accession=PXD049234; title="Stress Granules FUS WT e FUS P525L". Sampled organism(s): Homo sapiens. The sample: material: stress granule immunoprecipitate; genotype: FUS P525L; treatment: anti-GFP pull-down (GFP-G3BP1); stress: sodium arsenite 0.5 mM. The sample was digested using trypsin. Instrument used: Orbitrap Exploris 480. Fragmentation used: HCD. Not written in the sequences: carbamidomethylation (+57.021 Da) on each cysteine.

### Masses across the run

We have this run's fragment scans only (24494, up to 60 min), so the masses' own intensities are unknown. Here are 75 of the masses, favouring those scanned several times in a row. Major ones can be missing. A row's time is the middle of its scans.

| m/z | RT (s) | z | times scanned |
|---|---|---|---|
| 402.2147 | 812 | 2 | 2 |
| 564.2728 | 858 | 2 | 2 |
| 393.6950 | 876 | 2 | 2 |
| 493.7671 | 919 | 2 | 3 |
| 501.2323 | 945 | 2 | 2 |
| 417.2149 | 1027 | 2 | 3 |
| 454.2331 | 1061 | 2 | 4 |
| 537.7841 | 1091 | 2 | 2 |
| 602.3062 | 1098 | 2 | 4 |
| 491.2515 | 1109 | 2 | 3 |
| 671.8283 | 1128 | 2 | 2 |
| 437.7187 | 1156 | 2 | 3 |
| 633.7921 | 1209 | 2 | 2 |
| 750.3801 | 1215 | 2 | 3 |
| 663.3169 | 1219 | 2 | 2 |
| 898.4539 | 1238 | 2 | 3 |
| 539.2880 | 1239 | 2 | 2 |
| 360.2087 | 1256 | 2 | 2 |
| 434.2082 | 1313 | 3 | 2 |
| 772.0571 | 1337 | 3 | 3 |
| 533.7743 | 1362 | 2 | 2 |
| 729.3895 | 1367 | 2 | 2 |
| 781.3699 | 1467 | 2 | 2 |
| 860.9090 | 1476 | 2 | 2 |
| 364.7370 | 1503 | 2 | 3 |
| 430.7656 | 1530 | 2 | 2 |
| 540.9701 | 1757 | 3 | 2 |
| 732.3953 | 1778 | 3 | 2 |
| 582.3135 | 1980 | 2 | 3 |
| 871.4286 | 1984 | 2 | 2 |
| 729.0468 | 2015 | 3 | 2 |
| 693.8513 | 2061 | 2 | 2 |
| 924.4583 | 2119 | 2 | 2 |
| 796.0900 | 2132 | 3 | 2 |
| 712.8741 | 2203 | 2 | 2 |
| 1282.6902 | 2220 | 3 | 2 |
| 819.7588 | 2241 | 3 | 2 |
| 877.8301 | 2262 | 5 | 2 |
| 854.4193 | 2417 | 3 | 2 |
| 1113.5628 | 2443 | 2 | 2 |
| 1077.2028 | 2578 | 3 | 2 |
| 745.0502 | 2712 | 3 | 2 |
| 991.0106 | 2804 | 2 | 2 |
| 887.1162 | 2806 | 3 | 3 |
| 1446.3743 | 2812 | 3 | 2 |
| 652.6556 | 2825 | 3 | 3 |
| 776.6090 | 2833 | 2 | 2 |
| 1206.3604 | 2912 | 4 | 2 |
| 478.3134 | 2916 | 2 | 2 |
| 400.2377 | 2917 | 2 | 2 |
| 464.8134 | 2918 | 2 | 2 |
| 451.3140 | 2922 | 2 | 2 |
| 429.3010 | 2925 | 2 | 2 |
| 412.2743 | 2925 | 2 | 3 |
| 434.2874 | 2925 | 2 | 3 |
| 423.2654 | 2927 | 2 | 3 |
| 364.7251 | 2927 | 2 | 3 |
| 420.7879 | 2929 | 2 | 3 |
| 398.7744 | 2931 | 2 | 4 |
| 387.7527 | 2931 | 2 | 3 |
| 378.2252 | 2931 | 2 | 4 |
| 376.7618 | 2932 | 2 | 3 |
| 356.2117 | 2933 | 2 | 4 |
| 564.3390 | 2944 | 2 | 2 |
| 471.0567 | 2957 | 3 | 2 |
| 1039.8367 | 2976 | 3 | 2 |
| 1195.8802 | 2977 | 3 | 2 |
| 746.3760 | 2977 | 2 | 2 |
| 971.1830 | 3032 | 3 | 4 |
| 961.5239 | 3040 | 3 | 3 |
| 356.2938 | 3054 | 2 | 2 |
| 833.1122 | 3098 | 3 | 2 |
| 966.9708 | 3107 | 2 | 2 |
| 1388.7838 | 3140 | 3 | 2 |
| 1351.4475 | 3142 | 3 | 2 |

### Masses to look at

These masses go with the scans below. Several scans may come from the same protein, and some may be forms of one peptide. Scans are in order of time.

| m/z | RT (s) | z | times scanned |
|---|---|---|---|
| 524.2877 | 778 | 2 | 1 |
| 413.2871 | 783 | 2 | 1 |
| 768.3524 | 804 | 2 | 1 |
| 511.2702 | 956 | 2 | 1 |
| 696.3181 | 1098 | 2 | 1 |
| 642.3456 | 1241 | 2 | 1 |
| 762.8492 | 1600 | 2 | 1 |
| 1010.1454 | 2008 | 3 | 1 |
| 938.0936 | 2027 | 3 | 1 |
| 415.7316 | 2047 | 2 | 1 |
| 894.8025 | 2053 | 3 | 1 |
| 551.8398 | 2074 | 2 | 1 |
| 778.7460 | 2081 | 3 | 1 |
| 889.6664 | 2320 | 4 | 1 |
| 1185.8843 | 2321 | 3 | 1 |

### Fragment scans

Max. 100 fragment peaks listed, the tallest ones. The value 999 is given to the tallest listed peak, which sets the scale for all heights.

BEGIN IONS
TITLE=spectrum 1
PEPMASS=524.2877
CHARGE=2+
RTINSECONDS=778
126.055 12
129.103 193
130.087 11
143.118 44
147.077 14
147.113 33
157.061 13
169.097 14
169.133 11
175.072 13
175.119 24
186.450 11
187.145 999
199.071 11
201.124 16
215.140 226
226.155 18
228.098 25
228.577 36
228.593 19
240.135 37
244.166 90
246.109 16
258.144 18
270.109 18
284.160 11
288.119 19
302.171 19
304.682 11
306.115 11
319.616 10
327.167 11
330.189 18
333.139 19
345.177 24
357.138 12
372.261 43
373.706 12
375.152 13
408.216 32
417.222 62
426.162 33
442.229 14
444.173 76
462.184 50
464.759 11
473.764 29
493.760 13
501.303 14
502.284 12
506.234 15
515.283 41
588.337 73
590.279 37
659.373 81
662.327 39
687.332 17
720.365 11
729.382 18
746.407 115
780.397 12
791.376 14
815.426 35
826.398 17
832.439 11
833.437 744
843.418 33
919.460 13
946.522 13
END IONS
Sequence: TLSSASEKPK
Estimated confidence: 99%
Fragment matches:
* 147.113 = y1+
* 244.166 = y2+
* 372.261 = y3+
* 501.303 = y4+
* 588.337 = y5+
* 659.373 = y6+
* 330.189 = y6++
* 746.407 = y7+
* 373.706 = y7++
* 833.437 = y8+
* 417.222 = y8++
* 946.522 = y9+
* 473.764 = y9++
* 215.140 = b2+
* 302.171 = b3+
* 129.103 = y1-H2O+
* 130.087 = y1-NH3+
* 226.155 = y2-H2O+
* 729.382 = y7-NH3+
* 815.426 = y8-H2O+
* 408.216 = y8-H2O++
* 464.759 = y9-H2O++
* 284.160 = b3-H2O+
* 442.229 = b5-H2O+
* 187.145 = a2+
* 515.283 = parent-H2O++
* 147.077 = int(SS-CO)
* 157.061 = int(SS-H2O)
* 175.072 = int(SS)
* 201.124 = int(LS)
* 228.098 = int(SSA-H2O)
* 240.135 = int(EK-H2O)
* 246.109 = int(SSA)
* 258.144 = int(EK)
* 270.109 = int(ASE-H2O)
* 288.119 = int(ASE)
* 327.167 = int(SEK-H2O)
* 333.139 = int(SSAS)
* 345.177 = int(SEK)
* 375.152 = int(SASE)

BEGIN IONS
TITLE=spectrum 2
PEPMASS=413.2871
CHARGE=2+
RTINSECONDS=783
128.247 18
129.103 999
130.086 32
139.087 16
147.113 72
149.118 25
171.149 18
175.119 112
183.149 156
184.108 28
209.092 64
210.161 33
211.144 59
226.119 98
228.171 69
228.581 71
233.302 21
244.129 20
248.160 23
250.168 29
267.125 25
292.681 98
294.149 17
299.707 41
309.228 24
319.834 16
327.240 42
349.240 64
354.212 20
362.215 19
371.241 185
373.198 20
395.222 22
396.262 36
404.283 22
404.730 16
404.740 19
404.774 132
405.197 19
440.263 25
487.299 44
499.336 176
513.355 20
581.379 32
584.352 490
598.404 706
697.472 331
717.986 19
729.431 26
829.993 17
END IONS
Sequence: KVVKPVR
Estimated confidence: 99%
Fragment matches:
* 175.119 = y1+
* 371.241 = y3+
* 499.336 = y4+
* 598.404 = y5+
* 299.707 = y5++
* 697.472 = y6+
* 349.240 = y6++
* 228.171 = b2+
* 327.240 = b3+
* 354.212 = y3-NH3+
* 581.379 = y5-NH3+
* 210.161 = b2-H2O+
* 211.144 = b2-NH3+
* 309.228 = b3-H2O+
* 404.283 = parent-H2O++
* 404.774 = parent-NH3++

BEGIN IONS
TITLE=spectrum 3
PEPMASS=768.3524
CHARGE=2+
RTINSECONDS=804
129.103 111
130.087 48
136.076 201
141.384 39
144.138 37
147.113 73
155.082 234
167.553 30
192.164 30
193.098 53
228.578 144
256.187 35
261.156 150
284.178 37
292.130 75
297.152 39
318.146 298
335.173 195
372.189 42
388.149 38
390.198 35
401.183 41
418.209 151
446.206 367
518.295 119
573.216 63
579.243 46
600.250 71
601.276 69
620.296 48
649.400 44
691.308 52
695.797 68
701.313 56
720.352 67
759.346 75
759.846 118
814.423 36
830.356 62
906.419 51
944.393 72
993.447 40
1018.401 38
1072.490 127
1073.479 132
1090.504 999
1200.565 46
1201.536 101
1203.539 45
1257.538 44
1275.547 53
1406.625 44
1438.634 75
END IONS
Sequence: PGYQPSGESDKENK
Estimated confidence: 99%
Fragment matches:
* 147.113 = y1+
* 261.156 = y2+
* 390.198 = y3+
* 518.295 = y4+
* 720.352 = y6+
* 906.419 = y8+
* 993.447 = y9+
* 1090.504 = y10+
* 691.308 = y12++
* 1438.634 = y13+
* 155.082 = b2+
* 318.146 = b3+
* 446.206 = b4+
* 1018.401 = b10+
* 1275.547 = b12+
* 129.103 = y1-H2O+
* 130.087 = y1-NH3+
* 372.189 = y3-H2O+
* 1072.490 = y10-H2O+
* 1073.479 = y10-NH3+
* 1200.565 = y11-H2O+
* 1201.536 = y11-NH3+
* 601.276 = y11-NH3++
* 1257.538 = b12-H2O+
* 418.209 = a4+
* 759.346 = parent-H2O++
* 759.846 = parent-NH3++
* 292.130 = int(YQ)
* 573.216 = int(PSGESD)
* 136.076 = imm. Y

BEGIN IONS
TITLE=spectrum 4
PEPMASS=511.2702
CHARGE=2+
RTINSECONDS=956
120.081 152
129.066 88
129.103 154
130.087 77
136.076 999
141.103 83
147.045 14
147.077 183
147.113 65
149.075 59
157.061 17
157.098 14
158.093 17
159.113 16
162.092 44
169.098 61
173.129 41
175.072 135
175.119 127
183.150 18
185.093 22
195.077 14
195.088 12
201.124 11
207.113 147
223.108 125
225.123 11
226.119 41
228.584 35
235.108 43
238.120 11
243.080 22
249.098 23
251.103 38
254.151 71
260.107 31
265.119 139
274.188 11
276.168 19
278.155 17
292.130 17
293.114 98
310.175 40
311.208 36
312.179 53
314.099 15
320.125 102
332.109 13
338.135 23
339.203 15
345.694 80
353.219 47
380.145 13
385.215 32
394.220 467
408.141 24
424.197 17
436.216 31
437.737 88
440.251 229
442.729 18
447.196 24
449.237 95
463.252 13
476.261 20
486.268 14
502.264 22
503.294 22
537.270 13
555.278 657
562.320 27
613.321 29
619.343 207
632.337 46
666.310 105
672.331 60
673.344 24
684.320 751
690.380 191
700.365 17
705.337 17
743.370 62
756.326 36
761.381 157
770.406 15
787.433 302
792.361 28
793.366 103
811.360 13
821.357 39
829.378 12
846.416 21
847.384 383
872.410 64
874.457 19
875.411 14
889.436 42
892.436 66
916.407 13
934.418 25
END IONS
Sequence: FSPAGLHHR
Estimated confidence: 99%
Fragment matches:
* 175.119 = y1+
* 312.179 = y2+
* 449.237 = y3+
* 562.320 = y4+
* 619.343 = y5+
* 310.175 = y5++
* 690.380 = y6+
* 345.694 = y6++
* 787.433 = y7+
* 394.220 = y7++
* 874.457 = y8+
* 437.737 = y8++
* 235.108 = b2+
* 158.093 = y1-NH3+
* 770.406 = y7-NH3+
* 207.113 = a2+
* 502.264 = parent-H2O++
* 226.119 = int(PAG)
* 339.203 = int(PAGL)
* 476.261 = int(PAGLH)
* 613.321 = int(PAGLHH)
* 120.081 = imm. F

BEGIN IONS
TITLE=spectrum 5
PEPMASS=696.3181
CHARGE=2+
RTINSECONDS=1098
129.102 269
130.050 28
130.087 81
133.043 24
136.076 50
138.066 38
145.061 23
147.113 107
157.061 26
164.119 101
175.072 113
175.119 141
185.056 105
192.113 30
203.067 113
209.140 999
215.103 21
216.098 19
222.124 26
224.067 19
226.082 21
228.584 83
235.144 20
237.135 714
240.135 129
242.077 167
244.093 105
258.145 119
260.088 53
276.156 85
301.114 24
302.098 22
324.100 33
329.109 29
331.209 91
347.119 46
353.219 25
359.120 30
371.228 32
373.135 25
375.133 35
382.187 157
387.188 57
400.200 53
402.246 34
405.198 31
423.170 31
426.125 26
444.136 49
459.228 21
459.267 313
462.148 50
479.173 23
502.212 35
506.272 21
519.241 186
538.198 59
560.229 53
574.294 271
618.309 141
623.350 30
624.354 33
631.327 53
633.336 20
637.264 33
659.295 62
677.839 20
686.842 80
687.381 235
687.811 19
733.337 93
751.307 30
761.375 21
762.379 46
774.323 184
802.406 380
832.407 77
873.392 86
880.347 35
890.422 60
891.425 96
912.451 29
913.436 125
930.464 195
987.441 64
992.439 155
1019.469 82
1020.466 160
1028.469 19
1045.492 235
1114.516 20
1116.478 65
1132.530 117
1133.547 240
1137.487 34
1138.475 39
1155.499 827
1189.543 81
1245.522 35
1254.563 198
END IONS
Sequence: HVYCVDVNEEK
Estimated confidence: 99%
Fragment matches:
* 147.113 = y1+
* 276.156 = y2+
* 405.198 = y3+
* 519.241 = y4+
* 618.309 = y5+
* 733.337 = y6+
* 832.407 = y7+
* 992.439 = y8+
* 1155.499 = y9+
* 1254.563 = y10+
* 237.135 = b2+
* 400.200 = b3+
* 560.229 = b4+
* 659.295 = b5+
* 774.323 = b6+
* 873.392 = b7+
* 987.441 = b8+
* 1116.478 = b9+
* 1245.522 = b10+
* 129.102 = y1-H2O+
* 130.087 = y1-NH3+
* 258.145 = y2-H2O+
* 387.188 = y3-H2O+
* 502.212 = y4-NH3+
* 1137.487 = y9-H2O+
* 1138.475 = y9-NH3+
* 382.187 = b3-H2O+
* 209.140 = a2+
* 215.103 = int(VD)
* 216.098 = int(NE-CO)
* 226.082 = int(NE-H2O)
* 244.093 = int(NE)
* 324.100 = int(YC)
* 373.135 = int(NEE)
* 375.133 = int(CVD)
* 423.170 = int(VYC)
* 538.198 = int(YCVD)
* 133.043 = imm. C(cam)
* 136.076 = imm. Y
Probable second peptide in the scan: EKLEEEENLTR, charge 2, m/z 695.35; its peaks: y1+ 175.119, b3+ 371.228, y6+ 761.375, y7+ 890.422, y8+ 1019.469

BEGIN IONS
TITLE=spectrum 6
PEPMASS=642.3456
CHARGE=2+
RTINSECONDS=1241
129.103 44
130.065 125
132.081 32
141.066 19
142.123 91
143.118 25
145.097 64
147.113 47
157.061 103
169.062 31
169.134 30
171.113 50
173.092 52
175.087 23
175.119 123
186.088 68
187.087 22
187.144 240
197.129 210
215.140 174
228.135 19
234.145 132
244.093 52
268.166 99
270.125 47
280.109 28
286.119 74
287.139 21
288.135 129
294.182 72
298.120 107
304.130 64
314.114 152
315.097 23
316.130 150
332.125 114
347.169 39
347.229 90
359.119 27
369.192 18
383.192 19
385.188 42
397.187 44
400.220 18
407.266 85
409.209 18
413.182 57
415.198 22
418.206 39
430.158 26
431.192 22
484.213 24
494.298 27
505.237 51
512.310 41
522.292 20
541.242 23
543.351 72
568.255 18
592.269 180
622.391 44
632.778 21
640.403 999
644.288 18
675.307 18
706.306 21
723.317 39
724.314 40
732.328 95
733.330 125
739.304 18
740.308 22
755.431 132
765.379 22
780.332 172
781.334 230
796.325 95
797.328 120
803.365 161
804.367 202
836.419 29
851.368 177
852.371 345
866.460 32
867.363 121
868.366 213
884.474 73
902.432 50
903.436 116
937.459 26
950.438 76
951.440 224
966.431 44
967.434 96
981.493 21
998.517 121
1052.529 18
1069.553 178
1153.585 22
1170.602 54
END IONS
Sequence: ITANEDPPVISK
Estimated confidence: 99%
Fragment matches:
* 147.113 = y1+
* 234.145 = y2+
* 347.229 = y3+
* 543.351 = y5+
* 640.403 = y6+
* 755.431 = y7+
* 884.474 = y8+
* 998.517 = y9+
* 1069.553 = y10+
* 1170.602 = y11+
* 215.140 = b2+
* 400.220 = b4+
* 644.288 = b6+
* 937.459 = b9+
* 129.103 = y1-H2O+
* 622.391 = y6-H2O+
* 866.460 = y8-H2O+
* 981.493 = y9-NH3+
* 1052.529 = y10-NH3+
* 1153.585 = y11-NH3+
* 197.129 = b2-H2O+
* 268.166 = b3-H2O+
* 383.192 = b4-NH3+
* 724.314 = b7-NH3+
* 187.144 = a2+
* 294.182 = int(PPV)
* 359.119 = int(NED)
* 407.266 = int(PPVI)
* 409.209 = int(DPPV)
* 430.158 = int(ANED)
* 494.298 = int(PPVIS)

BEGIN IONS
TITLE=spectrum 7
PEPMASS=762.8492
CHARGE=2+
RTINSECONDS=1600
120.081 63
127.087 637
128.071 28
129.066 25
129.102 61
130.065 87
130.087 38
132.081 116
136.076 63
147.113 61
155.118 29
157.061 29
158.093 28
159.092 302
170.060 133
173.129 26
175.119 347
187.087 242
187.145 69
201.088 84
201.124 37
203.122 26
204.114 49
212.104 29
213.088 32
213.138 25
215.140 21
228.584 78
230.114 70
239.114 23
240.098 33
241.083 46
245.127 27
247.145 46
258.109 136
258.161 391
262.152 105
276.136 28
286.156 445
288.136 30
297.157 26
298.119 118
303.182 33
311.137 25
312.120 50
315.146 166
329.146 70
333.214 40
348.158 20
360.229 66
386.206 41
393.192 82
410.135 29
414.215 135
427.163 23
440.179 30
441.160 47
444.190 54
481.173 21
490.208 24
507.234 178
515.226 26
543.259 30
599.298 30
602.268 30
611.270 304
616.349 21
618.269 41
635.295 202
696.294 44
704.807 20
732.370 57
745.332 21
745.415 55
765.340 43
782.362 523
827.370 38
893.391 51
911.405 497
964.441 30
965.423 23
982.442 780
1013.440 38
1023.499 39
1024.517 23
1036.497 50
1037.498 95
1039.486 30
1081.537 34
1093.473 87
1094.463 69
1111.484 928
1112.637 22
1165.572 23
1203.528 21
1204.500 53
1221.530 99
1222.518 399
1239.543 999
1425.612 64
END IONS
Sequence: VWQEAEFQNMSR
Estimated confidence: 99%
Fragment matches:
* 175.119 = y1+
* 262.152 = y2+
* 393.192 = y3+
* 507.234 = y4+
* 635.295 = y5+
* 782.362 = y6+
* 911.405 = y7+
* 982.442 = y8+
* 1111.484 = y9+
* 1239.543 = y10+
* 1425.612 = y11+
* 286.156 = b2+
* 414.215 = b3+
* 543.259 = b4+
* 158.093 = y1-NH3+
* 245.127 = y2-NH3+
* 490.208 = y4-NH3+
* 618.269 = y5-NH3+
* 765.340 = y6-NH3+
* 893.391 = y7-H2O+
* 964.441 = y8-H2O+
* 965.423 = y8-NH3+
* 1093.473 = y9-H2O+
* 1094.463 = y9-NH3+
* 1221.530 = y10-H2O+
* 1222.518 = y10-NH3+
* 611.270 = y10-H2O++
* 704.807 = y11-NH3++
* 258.161 = a2+
* 201.088 = int(EA)
* 230.114 = int(QE-CO)
* 240.098 = int(QE-H2O)
* 258.109 = int(QE)
* 276.136 = int(FQ)
* 311.137 = int(QEA-H2O)
* 315.146 = int(WQ)
* 329.146 = int(QEA)
* 348.158 = int(AEF)
* 444.190 = int(WQE)
* 515.226 = int(WQEA)
* 120.081 = imm. F
* 159.092 = imm. W

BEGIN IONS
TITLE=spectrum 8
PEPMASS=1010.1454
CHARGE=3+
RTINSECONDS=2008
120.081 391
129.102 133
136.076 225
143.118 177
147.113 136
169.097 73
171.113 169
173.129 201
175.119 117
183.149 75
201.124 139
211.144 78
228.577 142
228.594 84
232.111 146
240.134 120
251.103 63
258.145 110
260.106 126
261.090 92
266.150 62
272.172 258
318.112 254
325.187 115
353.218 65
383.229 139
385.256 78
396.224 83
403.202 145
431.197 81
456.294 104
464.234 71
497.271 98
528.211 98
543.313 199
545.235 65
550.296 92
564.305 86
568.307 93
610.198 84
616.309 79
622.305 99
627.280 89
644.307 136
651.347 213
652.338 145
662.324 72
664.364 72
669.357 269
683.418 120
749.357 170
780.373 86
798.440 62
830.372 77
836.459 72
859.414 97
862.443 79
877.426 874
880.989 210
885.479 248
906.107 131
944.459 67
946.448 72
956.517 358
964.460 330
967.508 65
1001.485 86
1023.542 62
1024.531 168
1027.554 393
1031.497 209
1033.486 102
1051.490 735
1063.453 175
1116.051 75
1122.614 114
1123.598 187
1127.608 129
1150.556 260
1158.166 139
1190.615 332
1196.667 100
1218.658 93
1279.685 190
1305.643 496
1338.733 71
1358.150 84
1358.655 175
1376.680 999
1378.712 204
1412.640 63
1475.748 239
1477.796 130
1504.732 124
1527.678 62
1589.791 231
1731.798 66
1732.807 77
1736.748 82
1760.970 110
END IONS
Sequence: PLNATATPLSGVSYEDDFVSSPGTGTSTEK
Estimated confidence: 99%
Fragment matches:
* 147.113 = y1+
* 464.234 = y4+
* 622.305 = y6+
* 780.373 = y8+
* 877.426 = y9+
* 964.460 = y10+
* 1051.490 = y11+
* 1150.556 = y12+
* 1412.640 = y14+
* 1527.678 = y15+
* 211.144 = b2+
* 325.187 = b3+
* 396.224 = b4+
* 497.271 = b5+
* 568.307 = b6+
* 669.357 = b7+
* 1023.542 = b11+
* 1122.614 = b12+
* 1731.798 = b17+
* 129.102 = y1-H2O+
* 258.145 = y2-H2O+
* 859.414 = y9-H2O+
* 946.448 = y10-H2O+
* 1033.486 = y11-H2O+
* 550.296 = b6-H2O+
* 651.347 = b7-H2O+
* 183.149 = a2+
* 383.229 = int(ATPL)
* 120.081 = imm. F
* 136.076 = imm. Y
* 1732.807 = b17+ isotope

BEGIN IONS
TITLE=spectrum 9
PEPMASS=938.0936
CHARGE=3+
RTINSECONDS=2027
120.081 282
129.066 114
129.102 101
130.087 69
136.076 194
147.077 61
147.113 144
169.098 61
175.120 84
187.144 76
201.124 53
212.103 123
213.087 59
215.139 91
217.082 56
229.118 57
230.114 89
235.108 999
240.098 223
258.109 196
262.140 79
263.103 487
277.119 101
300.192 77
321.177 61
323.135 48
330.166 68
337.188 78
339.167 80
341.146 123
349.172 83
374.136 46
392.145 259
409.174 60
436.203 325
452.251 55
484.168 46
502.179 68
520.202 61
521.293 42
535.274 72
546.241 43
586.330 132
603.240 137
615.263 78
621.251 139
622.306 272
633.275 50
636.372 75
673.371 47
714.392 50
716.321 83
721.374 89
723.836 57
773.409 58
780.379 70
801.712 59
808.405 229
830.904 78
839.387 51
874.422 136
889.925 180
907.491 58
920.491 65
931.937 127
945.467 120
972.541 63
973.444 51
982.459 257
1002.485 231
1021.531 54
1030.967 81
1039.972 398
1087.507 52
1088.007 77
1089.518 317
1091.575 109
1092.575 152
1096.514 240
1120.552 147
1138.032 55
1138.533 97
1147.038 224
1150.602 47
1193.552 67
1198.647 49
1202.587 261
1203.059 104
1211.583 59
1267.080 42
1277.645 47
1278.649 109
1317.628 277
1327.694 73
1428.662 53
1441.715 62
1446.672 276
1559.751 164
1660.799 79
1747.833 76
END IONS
Sequence: DFEQTLDTDSTLEDLSGHSVSVSSDK
Estimated confidence: 99%
Fragment matches:
* 147.113 = y1+
* 262.140 = y2+
* 349.172 = y3+
* 436.203 = y4+
* 535.274 = y5+
* 622.306 = y6+
* 721.374 = y7+
* 808.405 = y8+
* 945.467 = y9+
* 1002.485 = y10+
* 1089.518 = y11+
* 1317.628 = y13+
* 1446.672 = y14+
* 723.836 = y14++
* 1559.751 = y15+
* 780.379 = y15++
* 1660.799 = y16+
* 830.904 = y16++
* 1747.833 = y17+
* 874.422 = y17++
* 931.937 = y18++
* 982.459 = y19++
* 1039.972 = y20++
* 1096.514 = y21++
* 1147.038 = y22++
* 263.103 = b2+
* 392.145 = b3+
* 520.202 = b4+
* 621.251 = b5+
* 129.102 = y1-H2O+
* 130.087 = y1-NH3+
* 1428.662 = y14-H2O+
* 973.444 = y19-H2O++
* 1030.967 = y20-H2O++
* 1087.507 = y21-H2O++
* 1088.007 = y21-NH3++
* 1138.032 = y22-H2O++
* 1138.533 = y22-NH3++
* 374.136 = b3-H2O+
* 603.240 = b5-H2O+
* 716.321 = b6-H2O+
* 235.108 = a2+
* 187.144 = int(TL-CO)
* 201.124 = int(LS)
* 212.103 = int(QT-H2O)
* 215.139 = int(TL)
* 217.082 = int(DT)
* 229.118 = int(LD)
* 230.114 = int(QT)
* 240.098 = int(EQ-H2O)
* 258.109 = int(EQ)
* 277.119 = int(FE)
* 330.166 = int(TLD)
* 120.081 = imm. F

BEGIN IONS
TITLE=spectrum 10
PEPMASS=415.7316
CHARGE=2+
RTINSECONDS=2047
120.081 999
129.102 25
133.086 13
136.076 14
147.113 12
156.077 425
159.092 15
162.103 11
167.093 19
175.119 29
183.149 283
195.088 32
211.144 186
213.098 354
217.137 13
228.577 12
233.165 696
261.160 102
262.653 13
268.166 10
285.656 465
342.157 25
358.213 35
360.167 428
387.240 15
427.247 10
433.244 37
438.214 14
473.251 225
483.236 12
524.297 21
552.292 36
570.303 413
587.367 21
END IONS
Sequence: FLPLFGH
Estimated confidence: 98%
Fragment matches:
* 156.077 = y1+
* 213.098 = y2+
* 360.167 = y3+
* 473.251 = y4+
* 570.303 = y5+
* 285.656 = y5++
* 261.160 = b2+
* 358.213 = b3+
* 195.088 = y2-H2O+
* 342.157 = y3-H2O+
* 233.165 = a2+
* 183.149 = int(LP-CO)
* 211.144 = int(LP)
* 120.081 = imm. F

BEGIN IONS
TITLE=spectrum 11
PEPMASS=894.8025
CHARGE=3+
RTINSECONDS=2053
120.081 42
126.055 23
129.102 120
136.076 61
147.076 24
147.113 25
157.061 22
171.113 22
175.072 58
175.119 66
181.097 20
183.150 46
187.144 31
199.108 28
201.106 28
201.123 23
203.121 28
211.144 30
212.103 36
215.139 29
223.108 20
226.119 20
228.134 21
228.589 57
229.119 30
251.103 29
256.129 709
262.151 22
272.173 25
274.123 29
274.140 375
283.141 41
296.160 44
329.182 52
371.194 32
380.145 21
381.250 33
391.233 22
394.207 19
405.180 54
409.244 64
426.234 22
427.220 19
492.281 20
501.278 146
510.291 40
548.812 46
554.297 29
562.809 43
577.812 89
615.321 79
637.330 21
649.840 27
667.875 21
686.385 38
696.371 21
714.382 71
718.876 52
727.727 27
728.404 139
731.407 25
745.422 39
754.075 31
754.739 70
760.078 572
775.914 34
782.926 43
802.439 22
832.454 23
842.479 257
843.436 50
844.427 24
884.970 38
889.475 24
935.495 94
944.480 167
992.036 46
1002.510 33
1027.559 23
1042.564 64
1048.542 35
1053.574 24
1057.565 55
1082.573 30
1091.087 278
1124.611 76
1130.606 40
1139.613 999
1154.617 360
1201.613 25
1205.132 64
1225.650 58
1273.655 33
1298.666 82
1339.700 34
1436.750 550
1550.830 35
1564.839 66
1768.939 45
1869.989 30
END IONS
Sequence: SSVMPPTITGFKPNAPLTDLNPAASR
Estimated confidence: 99%
Fragment matches:
* 175.119 = y1+
* 262.151 = y2+
* 501.278 = y5+
* 615.321 = y6+
* 728.404 = y7+
* 843.436 = y8+
* 944.480 = y9+
* 1057.565 = y10+
* 1154.617 = y11+
* 577.812 = y11++
* 1225.650 = y12+
* 1339.700 = y13+
* 1436.750 = y14+
* 718.876 = y14++
* 1564.839 = y15+
* 782.926 = y15++
* 1768.939 = y17+
* 884.970 = y17++
* 1869.989 = y18+
* 935.495 = y18++
* 992.036 = y19++
* 1042.564 = y20++
* 1091.087 = y21++
* 1139.613 = y22++
* 1205.132 = y23++
* 175.072 = b2+
* 274.140 = b3+
* 405.180 = b4+
* 1130.606 = y22-H2O++
* 157.061 = b2-H2O+
* 256.129 = b3-H2O+
* 147.076 = a2+
* 171.113 = int(PT-CO)
* 181.097 = int(PT-H2O)
* 183.150 = int(PL-CO)
* 187.144 = int(TI-CO)
* 199.108 = int(PT)
* 201.123 = int(DL-CO)
* 211.144 = int(PL)
* 212.103 = int(PN)
* 215.139 = int(TI)
* 228.134 = int(LN)
* 229.119 = int(DL)
* 283.141 = int(PNA)
* 296.160 = int(PPT)
* 409.244 = int(PPTI)
* 427.220 = int(PLTD)
* 510.291 = int(PPTIT)
* 120.081 = imm. F

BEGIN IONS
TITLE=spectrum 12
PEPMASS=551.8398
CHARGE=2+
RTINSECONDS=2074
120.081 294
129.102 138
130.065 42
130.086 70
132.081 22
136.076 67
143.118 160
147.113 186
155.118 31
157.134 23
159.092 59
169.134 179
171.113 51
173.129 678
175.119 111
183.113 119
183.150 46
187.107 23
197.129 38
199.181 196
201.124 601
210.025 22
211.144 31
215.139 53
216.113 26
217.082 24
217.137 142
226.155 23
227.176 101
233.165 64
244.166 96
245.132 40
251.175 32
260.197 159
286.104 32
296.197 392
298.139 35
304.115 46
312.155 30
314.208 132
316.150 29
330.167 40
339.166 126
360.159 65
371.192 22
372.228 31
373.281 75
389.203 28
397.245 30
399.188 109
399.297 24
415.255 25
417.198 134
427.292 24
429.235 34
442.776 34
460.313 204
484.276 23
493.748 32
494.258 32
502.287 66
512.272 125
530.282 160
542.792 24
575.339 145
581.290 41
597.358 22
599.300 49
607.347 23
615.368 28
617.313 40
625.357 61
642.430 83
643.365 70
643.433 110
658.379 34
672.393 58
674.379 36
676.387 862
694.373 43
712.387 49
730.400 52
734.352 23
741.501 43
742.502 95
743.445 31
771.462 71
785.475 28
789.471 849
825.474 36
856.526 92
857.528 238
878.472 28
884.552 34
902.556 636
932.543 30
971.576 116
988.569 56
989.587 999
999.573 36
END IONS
Sequence: ISLLTDSLLK
Estimated confidence: 99%
Fragment matches:
* 147.113 = y1+
* 260.197 = y2+
* 373.281 = y3+
* 460.313 = y4+
* 575.339 = y5+
* 676.387 = y6+
* 789.471 = y7+
* 902.556 = y8+
* 989.587 = y9+
* 201.124 = b2+
* 314.208 = b3+
* 427.292 = b4+
* 643.365 = b6+
* 730.400 = b7+
* 129.102 = y1-H2O+
* 130.086 = y1-NH3+
* 658.379 = y6-H2O+
* 771.462 = y7-H2O+
* 884.552 = y8-H2O+
* 442.776 = y8-H2O++
* 971.576 = y9-H2O+
* 183.113 = b2-H2O+
* 296.197 = b3-H2O+
* 625.357 = b6-H2O+
* 712.387 = b7-H2O+
* 825.474 = b8-H2O+
* 173.129 = a2+
* 399.297 = a4+
* 615.368 = a6+
* 197.129 = int(LT-H2O)
* 199.181 = int(LL-CO)
* 215.139 = int(LT)
* 217.082 = int(TD)
* 227.176 = int(LL)
* 286.104 = int(TDS-H2O)
* 298.139 = int(DSL-H2O)
* 304.115 = int(TDS)
* 312.155 = int(LTD-H2O)
* 316.150 = int(DSL)
* 330.167 = int(LTD)
* 415.255 = int(SLLT)
* 417.198 = int(LTDS)
* 429.235 = int(DSLL)

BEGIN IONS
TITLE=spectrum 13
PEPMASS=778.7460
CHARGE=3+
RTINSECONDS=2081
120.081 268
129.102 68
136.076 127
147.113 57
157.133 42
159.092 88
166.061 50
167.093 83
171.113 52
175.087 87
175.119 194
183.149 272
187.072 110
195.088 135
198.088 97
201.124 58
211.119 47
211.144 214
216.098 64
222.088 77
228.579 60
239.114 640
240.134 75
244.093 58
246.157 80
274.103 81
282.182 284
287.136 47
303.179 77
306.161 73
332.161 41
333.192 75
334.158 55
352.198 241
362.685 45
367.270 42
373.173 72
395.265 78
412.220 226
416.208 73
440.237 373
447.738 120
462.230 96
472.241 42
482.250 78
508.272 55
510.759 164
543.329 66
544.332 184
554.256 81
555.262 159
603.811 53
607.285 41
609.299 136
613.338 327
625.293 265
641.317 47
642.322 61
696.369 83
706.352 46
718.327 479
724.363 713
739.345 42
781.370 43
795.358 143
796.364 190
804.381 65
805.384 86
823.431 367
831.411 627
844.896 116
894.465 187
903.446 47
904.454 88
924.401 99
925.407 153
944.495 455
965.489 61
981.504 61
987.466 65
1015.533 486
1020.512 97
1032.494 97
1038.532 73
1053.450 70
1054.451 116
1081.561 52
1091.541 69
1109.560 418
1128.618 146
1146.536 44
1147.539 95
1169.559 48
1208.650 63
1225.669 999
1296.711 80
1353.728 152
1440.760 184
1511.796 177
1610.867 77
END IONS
Sequence: THISDAVVASGAPLAILYDHQR
Estimated confidence: 99%
Fragment matches:
* 175.119 = y1+
* 303.179 = y2+
* 440.237 = y3+
* 555.262 = y4+
* 718.327 = y5+
* 831.411 = y6+
* 416.208 = y6++
* 944.495 = y7+
* 1015.533 = y8+
* 508.272 = y8++
* 1128.618 = y9+
* 1225.669 = y10+
* 613.338 = y10++
* 1296.711 = y11+
* 1353.728 = y12+
* 1440.760 = y13+
* 1511.796 = y14+
* 1610.867 = y15+
* 239.114 = b2+
* 352.198 = b3+
* 554.256 = b5+
* 625.293 = b6+
* 724.363 = b7+
* 362.685 = b7++
* 823.431 = b8+
* 412.220 = b8++
* 894.465 = b9+
* 447.738 = b9++
* 981.504 = b10+
* 1109.560 = b12+
* 603.811 = b13++
* 1208.650 = y10-NH3+
* 607.285 = b6-H2O+
* 706.352 = b7-H2O+
* 482.250 = b10-H2O++
* 1020.512 = b11-H2O+
* 510.759 = b11-H2O++
* 1091.541 = b12-H2O+
* 211.119 = a2+
* 696.369 = a7+
* 1081.561 = a12+
* 171.113 = int(AV)
* 183.149 = int(PL-CO)
* 187.072 = int(DA)
* 198.088 = int(ASG-H2O)
* 201.124 = int(IS)
* 211.144 = int(PL)
* 216.098 = int(ASG)
* 274.103 = int(SDA)
* 282.182 = int(APL)
* 287.136 = int(ASGA)
* 373.173 = int(SDAV)
* 395.265 = int(PLAI)
* 136.076 = imm. Y
Probable second peptide in the scan: AFVHWYVGEGMEEGEFSEAR, charge 3, m/z 777.34; its peaks: y2+ 246.157, y4+ 462.230, y5+ 609.299, b5+ 641.317, y7+ 795.358, b6+ 804.381, b7+ 903.446, y8+ 924.401, y9+ 1053.450, b10+ 1146.536

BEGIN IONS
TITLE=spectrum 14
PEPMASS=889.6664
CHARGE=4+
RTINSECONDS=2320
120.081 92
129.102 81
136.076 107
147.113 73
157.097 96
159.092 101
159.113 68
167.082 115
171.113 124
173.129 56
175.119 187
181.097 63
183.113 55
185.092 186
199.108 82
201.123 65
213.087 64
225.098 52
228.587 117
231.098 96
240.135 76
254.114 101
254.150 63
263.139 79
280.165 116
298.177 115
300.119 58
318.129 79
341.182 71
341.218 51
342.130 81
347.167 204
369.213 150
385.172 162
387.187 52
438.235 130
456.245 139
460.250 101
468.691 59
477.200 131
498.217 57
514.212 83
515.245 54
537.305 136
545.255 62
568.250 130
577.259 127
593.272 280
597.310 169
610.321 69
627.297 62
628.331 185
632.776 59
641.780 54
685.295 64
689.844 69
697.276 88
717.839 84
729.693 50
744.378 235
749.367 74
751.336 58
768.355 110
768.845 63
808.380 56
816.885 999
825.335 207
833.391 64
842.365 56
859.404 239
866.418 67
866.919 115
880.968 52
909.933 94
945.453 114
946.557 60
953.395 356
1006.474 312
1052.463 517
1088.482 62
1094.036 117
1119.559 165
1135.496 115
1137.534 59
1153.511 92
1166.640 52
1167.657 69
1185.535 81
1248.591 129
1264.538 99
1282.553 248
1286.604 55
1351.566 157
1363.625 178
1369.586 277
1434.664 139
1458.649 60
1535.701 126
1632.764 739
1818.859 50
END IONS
Sequence: SDVEHEQQVTESPSLASVPTADELFDFHIGDR
Estimated confidence: 99%
Fragment matches:
* 175.119 = y1+
* 347.167 = y3+
* 460.250 = y4+
* 597.310 = y5+
* 744.378 = y6+
* 859.404 = y7+
* 1006.474 = y8+
* 1119.559 = y9+
* 1248.591 = y10+
* 1363.625 = y11+
* 1434.664 = y12+
* 717.839 = y12++
* 1535.701 = y13+
* 768.355 = y13++
* 1632.764 = y14+
* 816.885 = y14++
* 866.418 = y15++
* 1818.859 = y16+
* 909.933 = y16++
* 945.453 = y17++
* 1094.036 = y20++
* 729.693 = y20+++
* 697.276 = b6+
* 825.335 = b7+
* 953.395 = b8+
* 477.200 = b8++
* 1052.463 = b9+
* 1153.511 = b10+
* 577.259 = b10++
* 1282.553 = b11+
* 641.780 = b11++
* 1369.586 = b12+
* 685.295 = b12++
* 468.691 = b8-NH3++
* 1135.496 = b10-H2O+
* 568.250 = b10-H2O++
* 1264.538 = b11-H2O+
* 632.776 = b11-H2O++
* 1351.566 = b12-H2O+
* 157.097 = int(SP-CO)
* 167.082 = int(SP-H2O)
* 171.113 = int(IG)
* 173.129 = int(VT-CO)
* 181.097 = int(PT-H2O)
* 183.113 = int(VT-H2O)
* 185.092 = int(SP)
* 199.108 = int(PT)
* 201.123 = int(VT)
* 213.087 = int(TE-H2O)
* 231.098 = int(TE)
* 280.165 = int(PSL-H2O)
* 298.177 = int(PSL)
* 300.119 = int(TES-H2O)
* 318.129 = int(TES)
* 369.213 = int(PSLA)
* 385.172 = int(PTAD)
* 456.245 = int(PSLAS)
* 514.212 = int(PTADE)
* 627.297 = int(PTADEL)
* 120.081 = imm. F
* 866.919 = y15++ isotope

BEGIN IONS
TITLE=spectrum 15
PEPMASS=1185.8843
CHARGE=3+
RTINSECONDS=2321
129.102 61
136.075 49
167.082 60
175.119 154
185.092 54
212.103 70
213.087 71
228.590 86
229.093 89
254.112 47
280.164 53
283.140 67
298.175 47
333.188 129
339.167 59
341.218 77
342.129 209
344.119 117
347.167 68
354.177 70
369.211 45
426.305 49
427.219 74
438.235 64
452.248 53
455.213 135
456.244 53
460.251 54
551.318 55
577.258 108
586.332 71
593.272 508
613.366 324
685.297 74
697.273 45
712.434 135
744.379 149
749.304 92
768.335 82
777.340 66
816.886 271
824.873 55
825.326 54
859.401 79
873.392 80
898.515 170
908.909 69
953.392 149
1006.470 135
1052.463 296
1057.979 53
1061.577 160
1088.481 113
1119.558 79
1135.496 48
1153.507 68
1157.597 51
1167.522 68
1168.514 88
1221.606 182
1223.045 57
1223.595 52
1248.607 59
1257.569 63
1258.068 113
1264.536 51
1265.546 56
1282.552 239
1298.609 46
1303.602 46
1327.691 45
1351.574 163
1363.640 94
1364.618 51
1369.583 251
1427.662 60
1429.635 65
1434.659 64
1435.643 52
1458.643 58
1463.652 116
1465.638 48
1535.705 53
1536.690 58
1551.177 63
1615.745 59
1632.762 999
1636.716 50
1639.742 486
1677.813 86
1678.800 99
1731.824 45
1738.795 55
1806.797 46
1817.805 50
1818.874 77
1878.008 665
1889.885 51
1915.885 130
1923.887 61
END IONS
Same neutral mass as scan 14, at another charge and at about the same time. Recurring here: scan 14's y9+, y10+, y11+, y12+, y13+, y14+, y14++ and y16+.
Sequence: SDVEHEQQVTESPSLASVPTADELFDFHIGDR
Estimated confidence: 99%
Fragment matches:
* 175.119 = y1+
* 347.167 = y3+
* 460.251 = y4+
* 744.379 = y6+
* 859.401 = y7+
* 1006.470 = y8+
* 1119.558 = y9+
* 1248.607 = y10+
* 1363.640 = y11+
* 1434.659 = y12+
* 1535.705 = y13+
* 1632.762 = y14+
* 816.886 = y14++
* 1731.824 = y15+
* 1818.874 = y16+
* 1889.885 = y17+
* 697.273 = b6+
* 825.326 = b7+
* 953.392 = b8+
* 1052.463 = b9+
* 1153.507 = b10+
* 577.258 = b10++
* 1282.552 = b11+
* 1369.583 = b12+
* 685.297 = b12++
* 777.340 = b14++
* 1923.887 = b18+
* 1615.745 = y14-NH3+
* 1135.496 = b10-H2O+
* 1264.536 = b11-H2O+
* 1351.574 = b12-H2O+
* 768.335 = b14-H2O++
* 824.873 = b15-H2O++
* 1806.797 = b17-H2O+
* 280.164 = int(PSL-H2O)
* 298.175 = int(PSL)
* 369.211 = int(PSLA)
* 456.244 = int(PSLAS)
* 1265.546 = b11-H2O+ isotope

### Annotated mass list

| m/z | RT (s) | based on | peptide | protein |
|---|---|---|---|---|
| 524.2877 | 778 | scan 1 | TLSSASEKPK | CEP350 |
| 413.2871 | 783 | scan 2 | KVVKPVR | CEP350 |
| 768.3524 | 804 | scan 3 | PGYQPSGESDKENK | CEP350 |
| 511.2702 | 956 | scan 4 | FSPAGLHHR | CEP350 |
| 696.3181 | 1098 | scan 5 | HVYCVDVNEEK | CEP350 |
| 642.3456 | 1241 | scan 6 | ITANEDPPVISK | CEP350 |
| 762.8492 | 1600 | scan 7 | VWQEAEFQNMSR | CEP350 |
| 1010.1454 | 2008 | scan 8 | PLNATATPLSGVSYEDDFVSSPGTGTSTEK | CEP350 |
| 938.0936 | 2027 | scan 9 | DFEQTLDTDSTLEDLSGHSVSVSSDK | CEP350 |
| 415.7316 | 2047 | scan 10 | FLPLFGH | CEP350 |
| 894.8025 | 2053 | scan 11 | SSVMPPTITGFKPNAPLTDLNPAASR | CEP350 |
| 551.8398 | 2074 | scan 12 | ISLLTDSLLK | CEP350 |
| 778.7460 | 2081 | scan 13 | THISDAVVASGAPLAILYDHQR | CEP350 |
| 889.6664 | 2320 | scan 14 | SDVEHEQQVTESPSLASVPTADELFDFHIGDR | CEP350 |
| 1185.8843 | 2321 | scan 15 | SDVEHEQQVTESPSLASVPTADELFDFHIGDR | CEP350 |

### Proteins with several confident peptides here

- Scans 1, 2, 3, 4, 5, 6, 7, 8, 9, 10, 11, 12, 13, 14 and 15: 14 peptides of Centrosome-associated protein 350 (CEP350, Q5VT06). These scans cover residues 150-160, 355-366, 394-400, 576-587, 687-700, 1038-1044, 1093-1122, 1222-1247, 1280-1305, 1320-1328, 1461-1482, 2124-2133, 2471-2502 and 2751-2760 of its 3117 residues.